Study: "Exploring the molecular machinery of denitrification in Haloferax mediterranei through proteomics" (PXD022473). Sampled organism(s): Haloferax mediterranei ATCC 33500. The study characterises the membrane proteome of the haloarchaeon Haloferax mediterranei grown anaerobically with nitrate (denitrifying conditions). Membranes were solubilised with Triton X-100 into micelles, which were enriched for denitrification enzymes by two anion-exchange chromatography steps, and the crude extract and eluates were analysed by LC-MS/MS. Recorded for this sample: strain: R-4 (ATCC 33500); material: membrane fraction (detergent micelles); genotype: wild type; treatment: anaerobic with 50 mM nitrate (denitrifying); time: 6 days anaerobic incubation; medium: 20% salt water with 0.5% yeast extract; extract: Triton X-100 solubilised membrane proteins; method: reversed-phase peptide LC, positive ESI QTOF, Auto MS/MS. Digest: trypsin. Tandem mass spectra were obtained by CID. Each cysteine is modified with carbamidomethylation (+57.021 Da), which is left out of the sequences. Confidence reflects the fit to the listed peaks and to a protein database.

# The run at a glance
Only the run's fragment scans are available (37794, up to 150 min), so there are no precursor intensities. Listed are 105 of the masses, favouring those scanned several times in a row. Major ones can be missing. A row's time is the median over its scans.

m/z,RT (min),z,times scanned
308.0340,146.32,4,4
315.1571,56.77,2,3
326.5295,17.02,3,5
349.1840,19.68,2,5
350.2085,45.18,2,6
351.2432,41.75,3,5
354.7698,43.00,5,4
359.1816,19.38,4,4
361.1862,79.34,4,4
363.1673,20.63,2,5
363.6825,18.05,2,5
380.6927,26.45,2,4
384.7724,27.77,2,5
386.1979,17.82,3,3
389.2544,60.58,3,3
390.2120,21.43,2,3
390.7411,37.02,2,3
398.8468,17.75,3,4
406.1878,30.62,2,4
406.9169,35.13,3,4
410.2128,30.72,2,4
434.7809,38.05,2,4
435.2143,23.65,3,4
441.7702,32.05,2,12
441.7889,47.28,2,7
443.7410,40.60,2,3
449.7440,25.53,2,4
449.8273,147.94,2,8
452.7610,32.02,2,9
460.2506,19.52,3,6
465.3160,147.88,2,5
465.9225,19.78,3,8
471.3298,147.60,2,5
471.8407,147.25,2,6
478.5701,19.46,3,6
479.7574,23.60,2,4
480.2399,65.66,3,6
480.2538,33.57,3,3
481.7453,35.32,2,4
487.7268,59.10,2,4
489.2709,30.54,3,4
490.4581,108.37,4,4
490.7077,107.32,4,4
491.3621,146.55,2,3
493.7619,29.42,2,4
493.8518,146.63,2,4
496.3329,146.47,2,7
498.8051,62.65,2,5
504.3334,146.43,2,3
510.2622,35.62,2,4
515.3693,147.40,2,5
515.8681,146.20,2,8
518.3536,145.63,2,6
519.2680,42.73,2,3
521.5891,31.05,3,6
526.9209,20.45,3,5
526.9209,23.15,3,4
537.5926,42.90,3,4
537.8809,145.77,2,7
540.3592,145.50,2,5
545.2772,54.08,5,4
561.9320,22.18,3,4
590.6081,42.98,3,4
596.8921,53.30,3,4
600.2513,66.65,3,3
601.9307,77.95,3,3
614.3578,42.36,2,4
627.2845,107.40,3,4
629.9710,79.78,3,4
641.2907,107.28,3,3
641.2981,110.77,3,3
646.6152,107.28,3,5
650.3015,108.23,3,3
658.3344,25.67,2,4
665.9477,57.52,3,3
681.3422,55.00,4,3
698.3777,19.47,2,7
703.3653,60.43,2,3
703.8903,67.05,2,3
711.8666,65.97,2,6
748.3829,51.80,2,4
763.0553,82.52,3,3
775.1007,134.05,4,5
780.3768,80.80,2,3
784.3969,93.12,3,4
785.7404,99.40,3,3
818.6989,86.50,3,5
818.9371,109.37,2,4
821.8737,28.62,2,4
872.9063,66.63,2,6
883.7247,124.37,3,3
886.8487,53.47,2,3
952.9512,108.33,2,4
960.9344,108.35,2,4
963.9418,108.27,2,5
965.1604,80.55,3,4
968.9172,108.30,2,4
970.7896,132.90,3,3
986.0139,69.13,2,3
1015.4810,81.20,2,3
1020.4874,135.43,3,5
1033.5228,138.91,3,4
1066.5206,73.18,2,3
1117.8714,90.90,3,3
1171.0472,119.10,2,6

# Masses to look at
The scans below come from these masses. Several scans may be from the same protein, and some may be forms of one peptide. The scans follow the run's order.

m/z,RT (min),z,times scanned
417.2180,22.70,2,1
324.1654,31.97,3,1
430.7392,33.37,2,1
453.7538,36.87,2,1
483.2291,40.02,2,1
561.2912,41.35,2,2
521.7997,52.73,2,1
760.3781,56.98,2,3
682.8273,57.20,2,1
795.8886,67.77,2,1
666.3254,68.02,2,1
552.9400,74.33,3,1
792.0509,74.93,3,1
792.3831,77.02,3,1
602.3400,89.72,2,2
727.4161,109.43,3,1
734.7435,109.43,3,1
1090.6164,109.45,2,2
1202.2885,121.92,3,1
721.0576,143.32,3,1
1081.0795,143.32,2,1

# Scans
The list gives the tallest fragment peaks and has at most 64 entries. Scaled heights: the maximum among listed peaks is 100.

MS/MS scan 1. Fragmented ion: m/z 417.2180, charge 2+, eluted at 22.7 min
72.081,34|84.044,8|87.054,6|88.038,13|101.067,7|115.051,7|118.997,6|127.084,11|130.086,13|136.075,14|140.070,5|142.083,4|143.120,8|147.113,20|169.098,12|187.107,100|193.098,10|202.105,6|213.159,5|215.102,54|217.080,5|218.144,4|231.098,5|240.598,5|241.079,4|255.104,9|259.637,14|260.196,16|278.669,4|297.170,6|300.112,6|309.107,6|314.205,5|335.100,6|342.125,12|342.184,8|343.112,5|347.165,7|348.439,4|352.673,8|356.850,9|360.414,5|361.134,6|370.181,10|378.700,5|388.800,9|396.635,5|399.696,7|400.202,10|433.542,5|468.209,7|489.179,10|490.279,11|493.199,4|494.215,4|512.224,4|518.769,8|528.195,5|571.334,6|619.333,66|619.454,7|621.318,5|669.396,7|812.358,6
Peak labels:
- 72.081: Imm-V
- 84.044: Imm-E-H2O
- 88.038: a(1)
- 130.086: y(1)-NH3
- 147.113: y(1)
- 187.107: a(2)
- 215.102: b(2)
- 231.098: int(ET)
- 260.196: y(2)
- 619.333: y(5)
Leading candidate: DVEETLK
Reliability: 90%
Next best: -

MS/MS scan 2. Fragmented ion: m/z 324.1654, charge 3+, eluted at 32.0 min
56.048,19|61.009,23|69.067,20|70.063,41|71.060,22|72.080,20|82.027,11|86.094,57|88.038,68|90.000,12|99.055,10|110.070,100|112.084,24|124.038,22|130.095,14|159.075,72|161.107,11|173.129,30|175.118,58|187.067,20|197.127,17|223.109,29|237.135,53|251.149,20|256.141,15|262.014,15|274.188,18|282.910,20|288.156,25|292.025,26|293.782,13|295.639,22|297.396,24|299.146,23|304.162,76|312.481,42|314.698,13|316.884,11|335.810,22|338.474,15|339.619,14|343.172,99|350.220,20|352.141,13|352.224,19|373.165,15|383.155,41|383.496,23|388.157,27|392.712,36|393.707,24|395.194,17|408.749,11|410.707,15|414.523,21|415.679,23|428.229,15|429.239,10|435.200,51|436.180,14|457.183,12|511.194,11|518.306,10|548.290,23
Peak labels:
- 72.080: Imm-V
- 86.094: Imm-L/I
- 88.038: a(1)
- 110.070: Imm-H
- 159.075: a(2)
- 175.118: y(1)
- 304.162: y(2)
- 343.172: y(5)++
- 350.220: int(VHL)
- 392.712: y(6)++
- 428.229: y(7)++
- 435.200: y(3)
- 548.290: y(4)
Leading candidate: DAVHLMER
Reliability: 99%
Next best: -

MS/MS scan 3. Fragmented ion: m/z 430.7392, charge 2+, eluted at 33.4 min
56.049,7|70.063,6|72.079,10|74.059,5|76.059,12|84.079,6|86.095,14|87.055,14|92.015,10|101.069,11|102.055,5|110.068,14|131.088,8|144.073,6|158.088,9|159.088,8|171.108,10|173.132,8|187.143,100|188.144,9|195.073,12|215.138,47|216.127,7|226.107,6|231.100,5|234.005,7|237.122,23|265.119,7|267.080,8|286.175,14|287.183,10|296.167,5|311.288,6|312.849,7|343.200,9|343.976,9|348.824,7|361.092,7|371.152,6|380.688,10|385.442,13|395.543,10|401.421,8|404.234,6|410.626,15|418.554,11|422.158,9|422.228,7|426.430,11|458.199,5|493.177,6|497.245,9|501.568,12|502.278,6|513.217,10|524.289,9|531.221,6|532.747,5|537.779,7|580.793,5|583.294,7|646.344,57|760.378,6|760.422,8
Peak labels:
- 74.059: a(1)
- 86.095: Imm-L/I
- 102.055: Imm-E
- 187.143: a(2)
- 215.138: b(2)
- 286.175: b(3)
- 422.228: prec-NH3++
- 646.344: y(6)
Leading candidate: TLAADLEK
Reliability: 60%
Next best: -

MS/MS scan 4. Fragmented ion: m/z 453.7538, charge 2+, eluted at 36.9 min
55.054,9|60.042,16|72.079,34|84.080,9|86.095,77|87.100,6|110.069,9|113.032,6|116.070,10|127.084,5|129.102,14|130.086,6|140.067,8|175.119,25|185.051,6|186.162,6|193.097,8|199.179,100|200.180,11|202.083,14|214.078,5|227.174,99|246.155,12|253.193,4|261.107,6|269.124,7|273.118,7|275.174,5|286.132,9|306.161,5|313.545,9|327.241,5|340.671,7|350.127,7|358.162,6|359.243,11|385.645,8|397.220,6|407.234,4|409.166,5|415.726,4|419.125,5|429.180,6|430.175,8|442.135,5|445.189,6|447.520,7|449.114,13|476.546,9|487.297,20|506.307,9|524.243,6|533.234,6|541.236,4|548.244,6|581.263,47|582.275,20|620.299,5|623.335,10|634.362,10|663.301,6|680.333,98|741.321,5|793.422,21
Peak labels:
- 72.079: Imm-V
- 86.095: Imm-L/I
- 87.100: Imm-L/I isotope
- 175.119: y(1)
- 199.179: a(2)
- 200.180: a(2) isotope
- 227.174: b(2)
- 340.671: y(6)++
- 524.243: y(4)
- 581.263: y(5)
- 663.301: y(6)-NH3
- 680.333: y(6)
- 793.422: y(7)
Leading candidate: ILVGGYER
Reliability: 99%
Next best: -

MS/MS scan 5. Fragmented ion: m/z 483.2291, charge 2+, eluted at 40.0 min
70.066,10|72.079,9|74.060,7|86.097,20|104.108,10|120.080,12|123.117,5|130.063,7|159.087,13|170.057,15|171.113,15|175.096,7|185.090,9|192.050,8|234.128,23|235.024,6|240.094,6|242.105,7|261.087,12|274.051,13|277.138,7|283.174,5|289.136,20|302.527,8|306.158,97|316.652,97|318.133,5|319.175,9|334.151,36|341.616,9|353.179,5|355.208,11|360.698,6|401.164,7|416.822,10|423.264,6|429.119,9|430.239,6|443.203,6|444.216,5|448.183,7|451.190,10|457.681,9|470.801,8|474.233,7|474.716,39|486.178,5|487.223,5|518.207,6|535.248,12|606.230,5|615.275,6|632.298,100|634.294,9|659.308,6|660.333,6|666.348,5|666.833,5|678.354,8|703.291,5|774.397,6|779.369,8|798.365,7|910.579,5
Peak labels:
- 70.066: Imm-P
- 120.080: Imm-F
- 306.158: a(2)
- 316.652: y(6)++
- 319.175: y(3)
- 334.151: b(2)
- 401.164: int(PSES)
- 474.716: prec-NH3++
- 535.248: y(5)
- 615.275: y(6)-NH3
- 632.298: y(6)
- 779.369: y(7)
Leading candidate: WFPSESGR
Reliability: 90%
Next best: -

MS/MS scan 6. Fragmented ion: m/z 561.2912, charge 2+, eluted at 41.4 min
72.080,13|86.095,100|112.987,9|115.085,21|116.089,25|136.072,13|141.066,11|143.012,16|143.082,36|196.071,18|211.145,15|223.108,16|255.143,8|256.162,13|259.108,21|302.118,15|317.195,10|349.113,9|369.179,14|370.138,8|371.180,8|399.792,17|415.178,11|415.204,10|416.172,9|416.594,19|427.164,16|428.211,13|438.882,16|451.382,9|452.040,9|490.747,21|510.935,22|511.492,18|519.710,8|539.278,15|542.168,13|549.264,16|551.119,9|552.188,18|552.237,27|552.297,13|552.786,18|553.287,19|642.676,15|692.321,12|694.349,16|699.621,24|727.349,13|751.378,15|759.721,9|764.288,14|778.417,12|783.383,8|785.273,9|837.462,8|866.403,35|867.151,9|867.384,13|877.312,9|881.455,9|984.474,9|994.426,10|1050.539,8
Peak labels:
- 86.095: Imm-L/I
- 115.085: a(2)
- 143.082: b(2)
- 256.162: b(3)
- 317.195: y(3)
- 428.211: b(5)
- 694.349: y(6)
- 751.378: y(7)
- 866.403: y(8)
- 1050.539: y(10)
Leading candidate: AAIDGEFTAAR
Reliability: 90%
Next best: -

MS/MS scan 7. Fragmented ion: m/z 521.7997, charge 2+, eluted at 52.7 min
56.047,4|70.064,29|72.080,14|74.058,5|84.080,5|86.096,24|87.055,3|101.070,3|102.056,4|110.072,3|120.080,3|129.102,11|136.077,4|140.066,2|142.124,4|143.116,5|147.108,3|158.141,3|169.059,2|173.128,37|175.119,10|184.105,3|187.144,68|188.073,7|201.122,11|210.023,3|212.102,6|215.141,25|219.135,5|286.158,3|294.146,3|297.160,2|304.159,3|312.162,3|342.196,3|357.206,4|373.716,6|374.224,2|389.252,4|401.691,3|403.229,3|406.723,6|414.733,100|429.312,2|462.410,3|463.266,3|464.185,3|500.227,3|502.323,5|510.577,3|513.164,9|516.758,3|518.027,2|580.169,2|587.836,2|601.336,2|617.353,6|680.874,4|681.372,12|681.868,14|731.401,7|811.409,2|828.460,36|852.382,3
Peak labels:
- 70.064: Imm-P
- 86.096: Imm-L/I
- 87.055: Imm-N
- 175.119: y(1)
- 187.144: a(2)
- 212.102: int(PN)
- 215.141: b(2)
- 357.206: y(6)-H2O++
- 389.252: y(3)
- 414.733: y(7)++
- 731.401: y(6)
- 828.460: y(7)
Leading candidate: TIPNDLLTR
Reliability: 95%
Next best: -

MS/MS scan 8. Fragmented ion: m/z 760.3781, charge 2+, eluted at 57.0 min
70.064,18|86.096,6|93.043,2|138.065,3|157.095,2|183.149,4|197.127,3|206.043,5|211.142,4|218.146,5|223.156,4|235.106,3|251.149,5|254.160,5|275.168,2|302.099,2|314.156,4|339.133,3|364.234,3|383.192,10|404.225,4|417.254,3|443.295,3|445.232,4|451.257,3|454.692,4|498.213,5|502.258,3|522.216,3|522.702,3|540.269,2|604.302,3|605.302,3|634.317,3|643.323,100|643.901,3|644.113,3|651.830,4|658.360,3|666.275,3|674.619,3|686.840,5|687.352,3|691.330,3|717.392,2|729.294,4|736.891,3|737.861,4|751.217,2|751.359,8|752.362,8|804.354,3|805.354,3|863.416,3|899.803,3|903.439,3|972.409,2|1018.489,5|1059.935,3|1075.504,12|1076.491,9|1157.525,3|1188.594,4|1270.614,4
Peak labels:
- 70.064: Imm-P
- 86.096: Imm-L/I
- 183.149: int(PL-CO)
- 211.142: int(PL)
- 235.106: b(2)
- 302.099: int(DDA)
- 314.156: b(3)-H2O
- 383.192: int(PLGD)
- 404.225: y(3)
- 502.258: b(5)
- 604.302: y(5)
- 634.317: y(12)-H2O++
- 643.323: y(12)++
- 686.840: y(13)++
- 717.392: y(6)
- 751.359: prec-H2O++
- 903.439: y(8)
- 1018.489: y(9)
- 1075.504: y(10)
- 1188.594: y(11)
Leading candidate: FSPLGDDAIAEQTR
Reliability: 99%
Next best: -

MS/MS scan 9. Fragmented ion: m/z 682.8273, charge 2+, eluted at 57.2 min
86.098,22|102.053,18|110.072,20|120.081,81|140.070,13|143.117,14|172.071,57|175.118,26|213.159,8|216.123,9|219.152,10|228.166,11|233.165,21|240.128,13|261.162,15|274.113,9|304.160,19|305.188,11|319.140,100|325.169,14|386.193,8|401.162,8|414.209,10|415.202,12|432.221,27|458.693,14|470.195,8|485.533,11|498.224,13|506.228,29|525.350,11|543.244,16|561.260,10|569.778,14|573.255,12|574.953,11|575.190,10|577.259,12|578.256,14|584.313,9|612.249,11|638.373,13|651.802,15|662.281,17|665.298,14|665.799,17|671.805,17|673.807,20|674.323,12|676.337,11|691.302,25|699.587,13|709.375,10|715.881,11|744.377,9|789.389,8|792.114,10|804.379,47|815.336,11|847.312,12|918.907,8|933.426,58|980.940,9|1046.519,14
Peak labels:
- 86.098: Imm-L/I
- 102.053: Imm-E
- 120.081: Imm-F
- 172.071: b(2)
- 175.118: y(1)
- 304.160: y(2)
- 319.140: b(3)
- 414.209: b(4)-H2O
- 415.202: b(4)-NH3
- 432.221: b(4)
- 506.228: y(4)
- 561.260: b(5)
- 577.259: y(5)
- 674.323: prec-NH3++
- 691.302: y(6)
- 804.379: y(7)
- 933.426: y(8)
- 1046.519: y(9)
Leading candidate: GNFLELNASDER
Reliability: 99%
Next best: -

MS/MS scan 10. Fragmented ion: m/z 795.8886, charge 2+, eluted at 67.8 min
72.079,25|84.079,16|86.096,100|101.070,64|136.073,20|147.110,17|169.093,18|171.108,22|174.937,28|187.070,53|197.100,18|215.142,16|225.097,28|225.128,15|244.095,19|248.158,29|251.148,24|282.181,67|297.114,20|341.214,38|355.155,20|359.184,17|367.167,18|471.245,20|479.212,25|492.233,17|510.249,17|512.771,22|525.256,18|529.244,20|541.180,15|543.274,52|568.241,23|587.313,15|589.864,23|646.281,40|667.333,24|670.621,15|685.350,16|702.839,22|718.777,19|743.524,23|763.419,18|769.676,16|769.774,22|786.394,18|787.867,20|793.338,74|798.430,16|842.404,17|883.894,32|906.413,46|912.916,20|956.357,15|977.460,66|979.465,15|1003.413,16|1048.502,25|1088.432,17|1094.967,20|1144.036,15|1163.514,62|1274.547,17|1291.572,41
Peak labels:
- 72.079: Imm-V
- 84.079: Imm-K-NH3
- 86.096: Imm-L/I
- 101.070: Imm-Q
- 147.110: y(1)
- 187.070: int(DA)
- 248.158: y(2)
- 282.181: b(3)-H2O
- 359.184: y(3)-H2O
- 492.233: y(4)
- 525.256: b(5)-H2O
- 543.274: b(5)
- 646.281: y(11)++
- 667.333: b(7)-H2O
- 685.350: b(7)
- 702.839: y(12)++
- 793.338: y(6)
- 798.430: b(8)
- 906.413: y(7)
- 977.460: y(8)
- 1048.502: y(9)
- 1163.514: y(10)
- 1274.547: y(11)-NH3
- 1291.572: y(11)
Leading candidate: VSIQDAAIDWDETK
Reliability: 99%
Next best: -

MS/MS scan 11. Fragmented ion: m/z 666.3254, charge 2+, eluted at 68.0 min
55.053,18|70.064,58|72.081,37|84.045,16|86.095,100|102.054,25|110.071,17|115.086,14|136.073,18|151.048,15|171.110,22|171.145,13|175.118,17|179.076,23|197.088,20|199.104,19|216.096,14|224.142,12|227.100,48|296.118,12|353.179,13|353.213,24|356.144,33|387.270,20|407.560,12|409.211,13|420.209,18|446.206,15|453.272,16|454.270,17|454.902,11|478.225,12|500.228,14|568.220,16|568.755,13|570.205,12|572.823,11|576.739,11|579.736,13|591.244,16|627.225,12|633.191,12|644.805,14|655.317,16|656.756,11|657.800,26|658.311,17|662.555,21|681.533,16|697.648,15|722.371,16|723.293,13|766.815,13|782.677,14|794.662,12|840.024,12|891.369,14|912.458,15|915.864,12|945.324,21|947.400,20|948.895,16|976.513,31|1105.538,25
Peak labels:
- 70.064: Imm-P
- 84.045: Imm-E-H2O
- 86.095: Imm-L/I
- 102.054: Imm-E
- 175.118: y(1)
- 199.104: a(2)
- 227.100: b(2)
- 356.144: b(3)
- 409.211: y(3)
- 568.220: b(5)
- 657.800: prec-NH3++
- 976.513: y(8)
- 1105.538: y(9)
Leading candidate: PEEPDIELSFR
Reliability: 90%
Next best: -

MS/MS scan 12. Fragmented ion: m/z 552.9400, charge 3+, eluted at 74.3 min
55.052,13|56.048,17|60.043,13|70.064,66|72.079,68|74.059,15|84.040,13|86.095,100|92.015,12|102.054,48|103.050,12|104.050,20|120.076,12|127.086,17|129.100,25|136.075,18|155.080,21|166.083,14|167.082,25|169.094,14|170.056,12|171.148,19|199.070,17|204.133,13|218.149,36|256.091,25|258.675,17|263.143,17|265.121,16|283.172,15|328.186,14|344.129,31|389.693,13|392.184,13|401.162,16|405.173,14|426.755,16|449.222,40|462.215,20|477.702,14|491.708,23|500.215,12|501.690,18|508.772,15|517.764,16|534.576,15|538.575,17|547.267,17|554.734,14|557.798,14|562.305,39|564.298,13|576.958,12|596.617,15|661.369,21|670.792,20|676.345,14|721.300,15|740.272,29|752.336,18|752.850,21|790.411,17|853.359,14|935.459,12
Peak labels:
- 72.079: Imm-V
- 74.059: y(1)++
- 86.095: Imm-L/I
- 102.054: a(1)
- 129.100: y(1)-H2O
- 136.075: Imm-Y
- 204.133: y(2)
- 344.129: b(3)-H2O
- 449.222: y(5)
- 547.267: prec-NH3+++
- 557.798: y(12)-H2O++
- 562.305: y(6)
- 661.369: y(7)
- 790.411: y(8)
Leading candidate: EMTYVVGSEVLGGMGK
Reliability: 90%
Next best: -

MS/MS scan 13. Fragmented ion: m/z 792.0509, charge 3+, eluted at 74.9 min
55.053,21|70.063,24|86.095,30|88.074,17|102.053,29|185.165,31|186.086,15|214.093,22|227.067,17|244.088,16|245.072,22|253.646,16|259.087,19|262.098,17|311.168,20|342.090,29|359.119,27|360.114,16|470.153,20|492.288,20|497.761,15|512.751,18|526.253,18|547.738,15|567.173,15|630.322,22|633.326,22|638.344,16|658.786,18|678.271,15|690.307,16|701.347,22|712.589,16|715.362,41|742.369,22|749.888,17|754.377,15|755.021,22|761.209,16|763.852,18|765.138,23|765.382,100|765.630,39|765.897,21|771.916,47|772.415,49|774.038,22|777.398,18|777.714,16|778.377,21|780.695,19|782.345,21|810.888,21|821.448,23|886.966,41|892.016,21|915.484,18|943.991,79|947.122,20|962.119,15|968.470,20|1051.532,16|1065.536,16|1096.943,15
Peak labels:
- 70.063: Imm-P
- 86.095: Imm-L/I
- 102.053: a(1)
- 227.067: b(2)-H2O
- 245.072: b(2)
- 342.090: b(3)-H2O
- 359.119: int(DDQ)
- 470.153: b(4)-H2O
- 497.761: y(8)++
- 630.322: y(11)++
- 715.362: y(13)++
- 771.916: y(14)++
- 772.415: y(14)++ isotope
- 821.448: y(15)++
- 886.966: y(16)++
- 915.484: y(17)++
- 943.991: y(18)++
- 1051.532: y(9)
- 1065.536: y(20)++
Leading candidate: EDDQGGMVIGLHAGPNGQIFYR
Reliability: 90%
Next best: -

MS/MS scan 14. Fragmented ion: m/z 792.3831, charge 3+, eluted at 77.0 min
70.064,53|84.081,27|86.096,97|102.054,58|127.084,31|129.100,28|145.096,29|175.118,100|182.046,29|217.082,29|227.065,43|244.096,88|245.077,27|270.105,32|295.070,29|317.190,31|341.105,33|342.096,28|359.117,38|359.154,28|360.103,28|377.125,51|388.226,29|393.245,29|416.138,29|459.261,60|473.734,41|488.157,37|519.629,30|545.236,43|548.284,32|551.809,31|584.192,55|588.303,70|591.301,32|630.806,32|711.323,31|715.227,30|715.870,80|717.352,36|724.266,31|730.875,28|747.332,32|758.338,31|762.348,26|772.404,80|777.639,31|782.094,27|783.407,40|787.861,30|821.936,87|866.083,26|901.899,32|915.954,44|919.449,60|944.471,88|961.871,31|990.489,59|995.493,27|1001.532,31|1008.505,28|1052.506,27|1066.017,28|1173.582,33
Compared with scan 13, the neutral mass is about 1.00 Da heavier. The peaks in common include that scan's b(2). Shifted by that mass, divided by the ion's charge: scan 13's y(9) to 1052.506, y(11)++ to 630.806, y(13)++ to 715.870, y(14)++ to 772.404, y(15)++ to 821.936.
Peak labels:
- 70.064: Imm-P
- 86.096: Imm-L/I
- 102.054: a(1)
- 175.118: y(1)
- 217.082: a(2)
- 227.065: b(2)-H2O
- 245.077: b(2)
- 270.105: int(GPN[+0.9840])
- 342.096: b(3)-H2O
- 359.117: int(DDQ)
- 360.103: b(3)
- 416.138: int(DDQG)
- 488.157: b(4)
- 584.192: b(6)-H2O
- 630.806: y(11)++
- 715.227: b(7)-H2O
- 715.870: y(13)++
- 772.404: y(14)++
- 783.407: y(6)
- 787.861: b(16)-H2O++
- 821.936: y(15)++
- 915.954: y(17)++
- 944.471: y(18)++
- 995.493: y(8)
- 1008.505: y(19)++
- 1052.506: y(9)
- 1066.017: y(20)++
Leading candidate: EDDQGGMVIGLHAGPN[+0.9840]GQIFYR
Reliability: 98%
Next best: -

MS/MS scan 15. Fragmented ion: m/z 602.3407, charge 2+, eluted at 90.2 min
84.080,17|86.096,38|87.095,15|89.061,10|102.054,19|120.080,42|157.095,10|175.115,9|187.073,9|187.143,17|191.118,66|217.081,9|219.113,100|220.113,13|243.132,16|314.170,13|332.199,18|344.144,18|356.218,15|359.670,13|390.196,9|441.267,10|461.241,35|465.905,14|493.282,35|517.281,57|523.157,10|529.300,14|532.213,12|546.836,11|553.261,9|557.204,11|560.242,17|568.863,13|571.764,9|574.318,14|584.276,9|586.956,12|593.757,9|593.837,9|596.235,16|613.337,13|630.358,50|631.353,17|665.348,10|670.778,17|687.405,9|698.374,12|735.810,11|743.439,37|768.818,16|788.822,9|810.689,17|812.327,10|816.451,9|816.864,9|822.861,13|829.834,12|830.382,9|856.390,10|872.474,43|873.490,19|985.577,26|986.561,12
Peak labels:
- 86.096: Imm-L/I
- 102.054: Imm-E
- 120.080: Imm-F
- 191.118: a(2)
- 219.113: b(2)
- 243.132: int(LE)
- 332.199: b(3)
- 356.218: int(LEL)
- 461.241: b(4)
- 493.282: y(8)++
- 517.281: y(4)
- 574.318: b(5)
- 593.837: prec-NH3++
- 613.337: y(5)-NH3
- 630.358: y(5)
- 687.405: b(6)
- 743.439: y(6)
- 816.451: b(7)
- 872.474: y(7)
- 985.577: y(8)
Leading candidate: AFLELLENVR
Reliability: 99%
Next best: -

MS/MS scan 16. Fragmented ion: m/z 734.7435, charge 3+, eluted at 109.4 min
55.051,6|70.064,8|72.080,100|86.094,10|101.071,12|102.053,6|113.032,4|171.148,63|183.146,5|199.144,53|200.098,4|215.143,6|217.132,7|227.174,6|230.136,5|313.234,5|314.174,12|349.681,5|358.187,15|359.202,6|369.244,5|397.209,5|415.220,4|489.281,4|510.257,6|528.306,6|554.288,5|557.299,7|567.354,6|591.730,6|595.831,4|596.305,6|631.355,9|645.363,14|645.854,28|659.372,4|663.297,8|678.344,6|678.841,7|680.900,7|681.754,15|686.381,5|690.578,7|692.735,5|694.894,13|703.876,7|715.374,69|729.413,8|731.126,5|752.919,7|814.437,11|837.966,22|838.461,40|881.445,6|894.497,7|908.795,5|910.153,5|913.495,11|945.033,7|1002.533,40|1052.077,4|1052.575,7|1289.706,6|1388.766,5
Peak labels: no ion series assigned
Leading candidate: not identified

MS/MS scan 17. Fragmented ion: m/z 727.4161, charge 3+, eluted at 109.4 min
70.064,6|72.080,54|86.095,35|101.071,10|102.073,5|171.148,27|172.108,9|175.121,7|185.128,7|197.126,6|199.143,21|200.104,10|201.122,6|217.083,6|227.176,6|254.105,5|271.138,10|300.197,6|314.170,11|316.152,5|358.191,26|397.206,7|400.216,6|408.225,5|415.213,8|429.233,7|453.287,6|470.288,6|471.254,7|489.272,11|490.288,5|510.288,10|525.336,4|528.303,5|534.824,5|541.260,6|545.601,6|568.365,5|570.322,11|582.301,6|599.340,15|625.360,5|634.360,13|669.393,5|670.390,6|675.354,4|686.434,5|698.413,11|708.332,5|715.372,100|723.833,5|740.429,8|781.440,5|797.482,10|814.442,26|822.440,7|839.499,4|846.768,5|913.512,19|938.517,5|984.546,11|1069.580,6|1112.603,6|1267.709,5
Peak labels:
- 70.064: Imm-P
- 72.080: Imm-V
- 86.095: Imm-L/I
- 101.071: Imm-Q
- 171.148: a(2)
- 172.108: int(AQ-CO)
- 175.121: y(1)
- 185.128: int(LA)
- 197.126: int(VP)
- 199.143: b(2)
- 200.104: int(AQ)
- 201.122: int(SL)
- 217.083: int(DT)
- 271.138: int(AQA)
- 314.170: b(3)
- 316.152: int(VDT)
- 358.191: y(6)++
- 397.206: b(4)-H2O
- 400.216: int(SLAQ)
- 415.213: b(4)
- 429.233: int(VDTL)
- 489.272: y(4)
- 510.288: b(5)-H2O
- 528.303: b(5)
- 541.260: int(PESVQ)
- 698.413: b(7)
- 715.372: y(6)
- 797.482: b(8)
- 814.442: y(7)
- 913.512: y(8)
- 984.546: y(9)
- 1112.603: y(10)
- 1267.709: b(13)
Leading candidate: VVDTLGLVSLAQAVVPESVQR
Reliability: 99%
Next best: -

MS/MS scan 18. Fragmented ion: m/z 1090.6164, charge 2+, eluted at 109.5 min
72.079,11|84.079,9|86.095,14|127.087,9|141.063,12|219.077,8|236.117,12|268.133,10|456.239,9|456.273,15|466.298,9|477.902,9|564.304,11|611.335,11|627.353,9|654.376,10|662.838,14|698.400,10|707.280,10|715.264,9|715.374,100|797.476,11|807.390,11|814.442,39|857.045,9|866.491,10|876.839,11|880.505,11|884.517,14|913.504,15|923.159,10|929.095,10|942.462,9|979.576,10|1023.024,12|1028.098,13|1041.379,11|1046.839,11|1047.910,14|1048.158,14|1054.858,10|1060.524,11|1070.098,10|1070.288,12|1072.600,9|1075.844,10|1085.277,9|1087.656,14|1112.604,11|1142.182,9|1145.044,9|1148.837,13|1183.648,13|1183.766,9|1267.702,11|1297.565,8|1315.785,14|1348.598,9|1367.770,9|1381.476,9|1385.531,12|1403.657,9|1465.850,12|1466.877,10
Same neutral mass as scan 17, at another charge and at about the same time. Recurring here: scan 17's b(7), b(8), b(13), y(6), y(7), y(8) and y(10).
Peak labels:
- 72.079: Imm-V
- 86.095: Imm-L/I
- 698.400: b(7)
- 715.374: y(6)
- 797.476: b(8)
- 814.442: y(7)
- 866.491: b(9)-H2O
- 884.517: b(9)
- 913.504: y(8)
- 979.576: b(10)-H2O
- 1112.604: y(10)
- 1183.648: y(11)
- 1267.702: b(13)
- 1465.850: b(15)
Leading candidate: VVDTLGLVSLAQAVVPESVQR
Reliability: 90%
Next best: -

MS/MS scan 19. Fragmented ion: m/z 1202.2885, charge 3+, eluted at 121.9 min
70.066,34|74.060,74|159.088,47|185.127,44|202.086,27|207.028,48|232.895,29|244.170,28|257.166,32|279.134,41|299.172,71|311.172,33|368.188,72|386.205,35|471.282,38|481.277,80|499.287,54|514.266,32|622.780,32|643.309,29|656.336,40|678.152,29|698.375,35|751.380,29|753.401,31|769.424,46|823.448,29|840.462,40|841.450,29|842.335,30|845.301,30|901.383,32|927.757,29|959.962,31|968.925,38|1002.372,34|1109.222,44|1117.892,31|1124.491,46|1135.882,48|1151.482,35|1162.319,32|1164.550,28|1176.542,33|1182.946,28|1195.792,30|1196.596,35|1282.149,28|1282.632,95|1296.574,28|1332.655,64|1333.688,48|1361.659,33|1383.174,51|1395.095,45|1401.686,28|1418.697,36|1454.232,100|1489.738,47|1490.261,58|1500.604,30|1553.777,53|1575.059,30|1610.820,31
Peak labels:
- 70.066: Imm-P
- 74.060: y(1)++
- 185.127: b(2)
- 299.172: b(3)
- 368.188: b(4)-H2O
- 386.205: b(4)
- 481.277: b(5)-H2O
- 499.287: b(5)
- 698.375: b(7)
- 769.424: b(8)
- 840.462: b(9)
- 1196.596: prec-NH3+++
- 1282.149: y(23)++
- 1332.655: y(24)++
- 1383.174: y(25)++
- 1418.697: y(26)++
- 1454.232: y(27)++
- 1489.738: y(28)++
- 1553.777: y(29)++
Leading candidate: AINSLQAAATTGEVVDEEAVYLITSTARPEDIEK
Reliability: 90%
Next best: -

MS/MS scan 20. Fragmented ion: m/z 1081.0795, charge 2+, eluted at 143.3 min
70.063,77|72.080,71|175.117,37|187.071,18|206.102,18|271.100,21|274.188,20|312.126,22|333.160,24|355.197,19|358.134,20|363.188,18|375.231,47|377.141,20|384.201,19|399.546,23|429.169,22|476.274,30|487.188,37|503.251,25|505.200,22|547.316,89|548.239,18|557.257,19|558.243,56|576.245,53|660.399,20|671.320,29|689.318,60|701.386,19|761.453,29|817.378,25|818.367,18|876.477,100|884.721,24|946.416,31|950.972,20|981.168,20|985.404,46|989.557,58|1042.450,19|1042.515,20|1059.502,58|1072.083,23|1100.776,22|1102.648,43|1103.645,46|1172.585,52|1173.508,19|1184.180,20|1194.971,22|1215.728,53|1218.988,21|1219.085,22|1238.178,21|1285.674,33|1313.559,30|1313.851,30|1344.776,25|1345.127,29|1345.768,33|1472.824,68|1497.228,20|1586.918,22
Peak labels:
- 72.080: Imm-V
- 175.117: y(1)
- 187.071: int(DA)
- 274.188: y(2)
- 375.231: y(3)
- 377.141: int(GGFD)
- 476.274: y(4)
- 487.188: b(6)-H2O
- 505.200: b(6)
- 547.316: y(5)
- 548.239: a(7)
- 576.245: b(7)
- 660.399: y(6)
- 671.320: b(8)-H2O
- 689.318: b(8)
- 761.453: y(7)
- 817.378: b(9)
- 876.477: y(8)
- 946.416: b(10)
- 989.557: y(9)
- 1059.502: b(11)
- 1072.083: prec-H2O++
- 1102.648: y(10)
- 1103.645: y(10) isotope
- 1172.585: b(12)
- 1215.728: y(11)
- 1285.674: b(13)
- 1344.776: y(12)
- 1345.768: y(12) isotope
- 1472.824: y(13)
Leading candidate: AGGGFDAIQELIIDTIATTVR
Reliability: 98%
Next best: -

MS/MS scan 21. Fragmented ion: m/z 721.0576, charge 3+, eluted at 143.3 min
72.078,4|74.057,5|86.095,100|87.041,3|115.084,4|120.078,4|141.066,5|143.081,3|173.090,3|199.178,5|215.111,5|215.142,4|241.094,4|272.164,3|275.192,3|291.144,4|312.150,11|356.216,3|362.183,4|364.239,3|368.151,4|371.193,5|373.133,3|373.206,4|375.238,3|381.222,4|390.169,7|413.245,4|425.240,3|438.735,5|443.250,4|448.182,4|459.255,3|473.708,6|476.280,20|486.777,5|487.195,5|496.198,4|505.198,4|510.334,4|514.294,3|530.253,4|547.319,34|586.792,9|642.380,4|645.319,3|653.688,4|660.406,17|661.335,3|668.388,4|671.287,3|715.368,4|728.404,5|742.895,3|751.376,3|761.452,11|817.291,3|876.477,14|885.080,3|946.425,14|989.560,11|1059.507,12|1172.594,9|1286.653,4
The same neutral mass as scan 20, in a different charge state and at about the same time. Recurring here: that scan's b(12), y(3), y(4), y(5), y(6), y(7), y(8) and y(9).
Peak labels:
- 72.078: Imm-V
- 86.095: Imm-L/I
- 120.078: Imm-F
- 173.090: int(AT)
- 356.216: int(ELI)
- 371.193: int(IQE)
- 373.206: int(ATTV)
- 375.238: y(3)
- 381.222: y(7)++
- 438.735: y(8)++
- 443.250: int(IIDT)
- 459.255: y(4)-NH3
- 476.280: y(4)
- 486.777: y(9)-NH3++
- 487.195: b(6)-H2O
- 505.198: b(6)
- 547.319: y(5)
- 660.406: y(6)
- 715.368: prec-NH3+++
- 728.404: y(13)-NH3++
- 761.452: y(7)
- 876.477: y(8)
- 946.425: b(10)
- 989.560: y(9)
- 1059.507: b(11)
- 1172.594: b(12)
Leading candidate: AGGGFDAIQELIIDTIATTVR
Reliability: 99%
Next best: -

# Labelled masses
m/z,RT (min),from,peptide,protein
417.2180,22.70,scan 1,DVEETLK,Type I phosphodiesterase/nucleotide pyrophosphatase (I3R4Y2)
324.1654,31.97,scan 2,DAVHLMER,rfc
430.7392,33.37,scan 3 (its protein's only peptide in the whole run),TLAADLEK (uncertain),"Uncharacterized protein (I3R5V4), if the peptide is right (rests on one peptide)"
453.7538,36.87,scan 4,ILVGGYER,DUF7847 domain-containing protein (I3R6N2)
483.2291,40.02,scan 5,WFPSESGR,Type I phosphodiesterase/nucleotide pyrophosphatase (I3R4Y2)
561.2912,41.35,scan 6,AAIDGEFTAAR,rfc
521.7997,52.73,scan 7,TIPNDLLTR,DUF7847 domain-containing protein (I3R6N2)
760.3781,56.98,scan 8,FSPLGDDAIAEQTR,rfc
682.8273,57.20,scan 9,GNFLELNASDER,rfc
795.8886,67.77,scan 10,VSIQDAAIDWDETK,Type I phosphodiesterase/nucleotide pyrophosphatase (I3R4Y2)
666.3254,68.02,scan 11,PEEPDIELSFR,nhaC1
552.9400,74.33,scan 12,EMTYVVGSEVLGGMGK,nosL
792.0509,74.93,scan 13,EDDQGGMVIGLHAGPNGQIFYR,nosL
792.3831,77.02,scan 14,EDDQGGMVIGLHAGPN[+0.9840]GQIFYR,nosL
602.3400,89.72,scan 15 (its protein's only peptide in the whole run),AFLELLENVR,rpl22P (rests on one peptide)
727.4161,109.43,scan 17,VVDTLGLVSLAQAVVPESVQR,Type I phosphodiesterase/nucleotide pyrophosphatase (I3R4Y2)
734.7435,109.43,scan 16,unknown,-
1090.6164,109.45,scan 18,VVDTLGLVSLAQAVVPESVQR,Type I phosphodiesterase/nucleotide pyrophosphatase (I3R4Y2)
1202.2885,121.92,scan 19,AINSLQAAATTGEVVDEEAVYLITSTARPEDIEK,rfc
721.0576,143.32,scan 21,AGGGFDAIQELIIDTIATTVR,nhaC1
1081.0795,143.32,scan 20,AGGGFDAIQELIIDTIATTVR,nhaC1

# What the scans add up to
- Scans 1, 5, 10, 17 and 18: 4 peptides of Type I phosphodiesterase/nucleotide pyrophosphatase (HFX_1586, I3R4Y2). These scans cover residues 289-331 and 505-511 of its 517 residues.
- Scans 2, 6, 8, 9 and 19: 5 peptides of Replication factor C small subunit (rfc, M0J1E6). These scans cover residues 81-92, 170-183, 212-245, 249-259 and 293-300 of its 330 residues.
- Scans 4 and 7: 2 peptides of DUF7847 domain-containing protein (HFX_2203, I3R6N2). These scans cover residues 92-108 of its 245 residues.
- Scans 11, 20 and 21: 2 peptides of Na+/H+ antiporter (nhaC1, I3R4L8). These scans cover residues 2-12 and 362-382 of its 516 residues.
- Scans 12, 13 and 14: 2 peptides of NosL (nosL, I3RB11). These scans cover residues 54-75 and 147-162 of its 201 residues.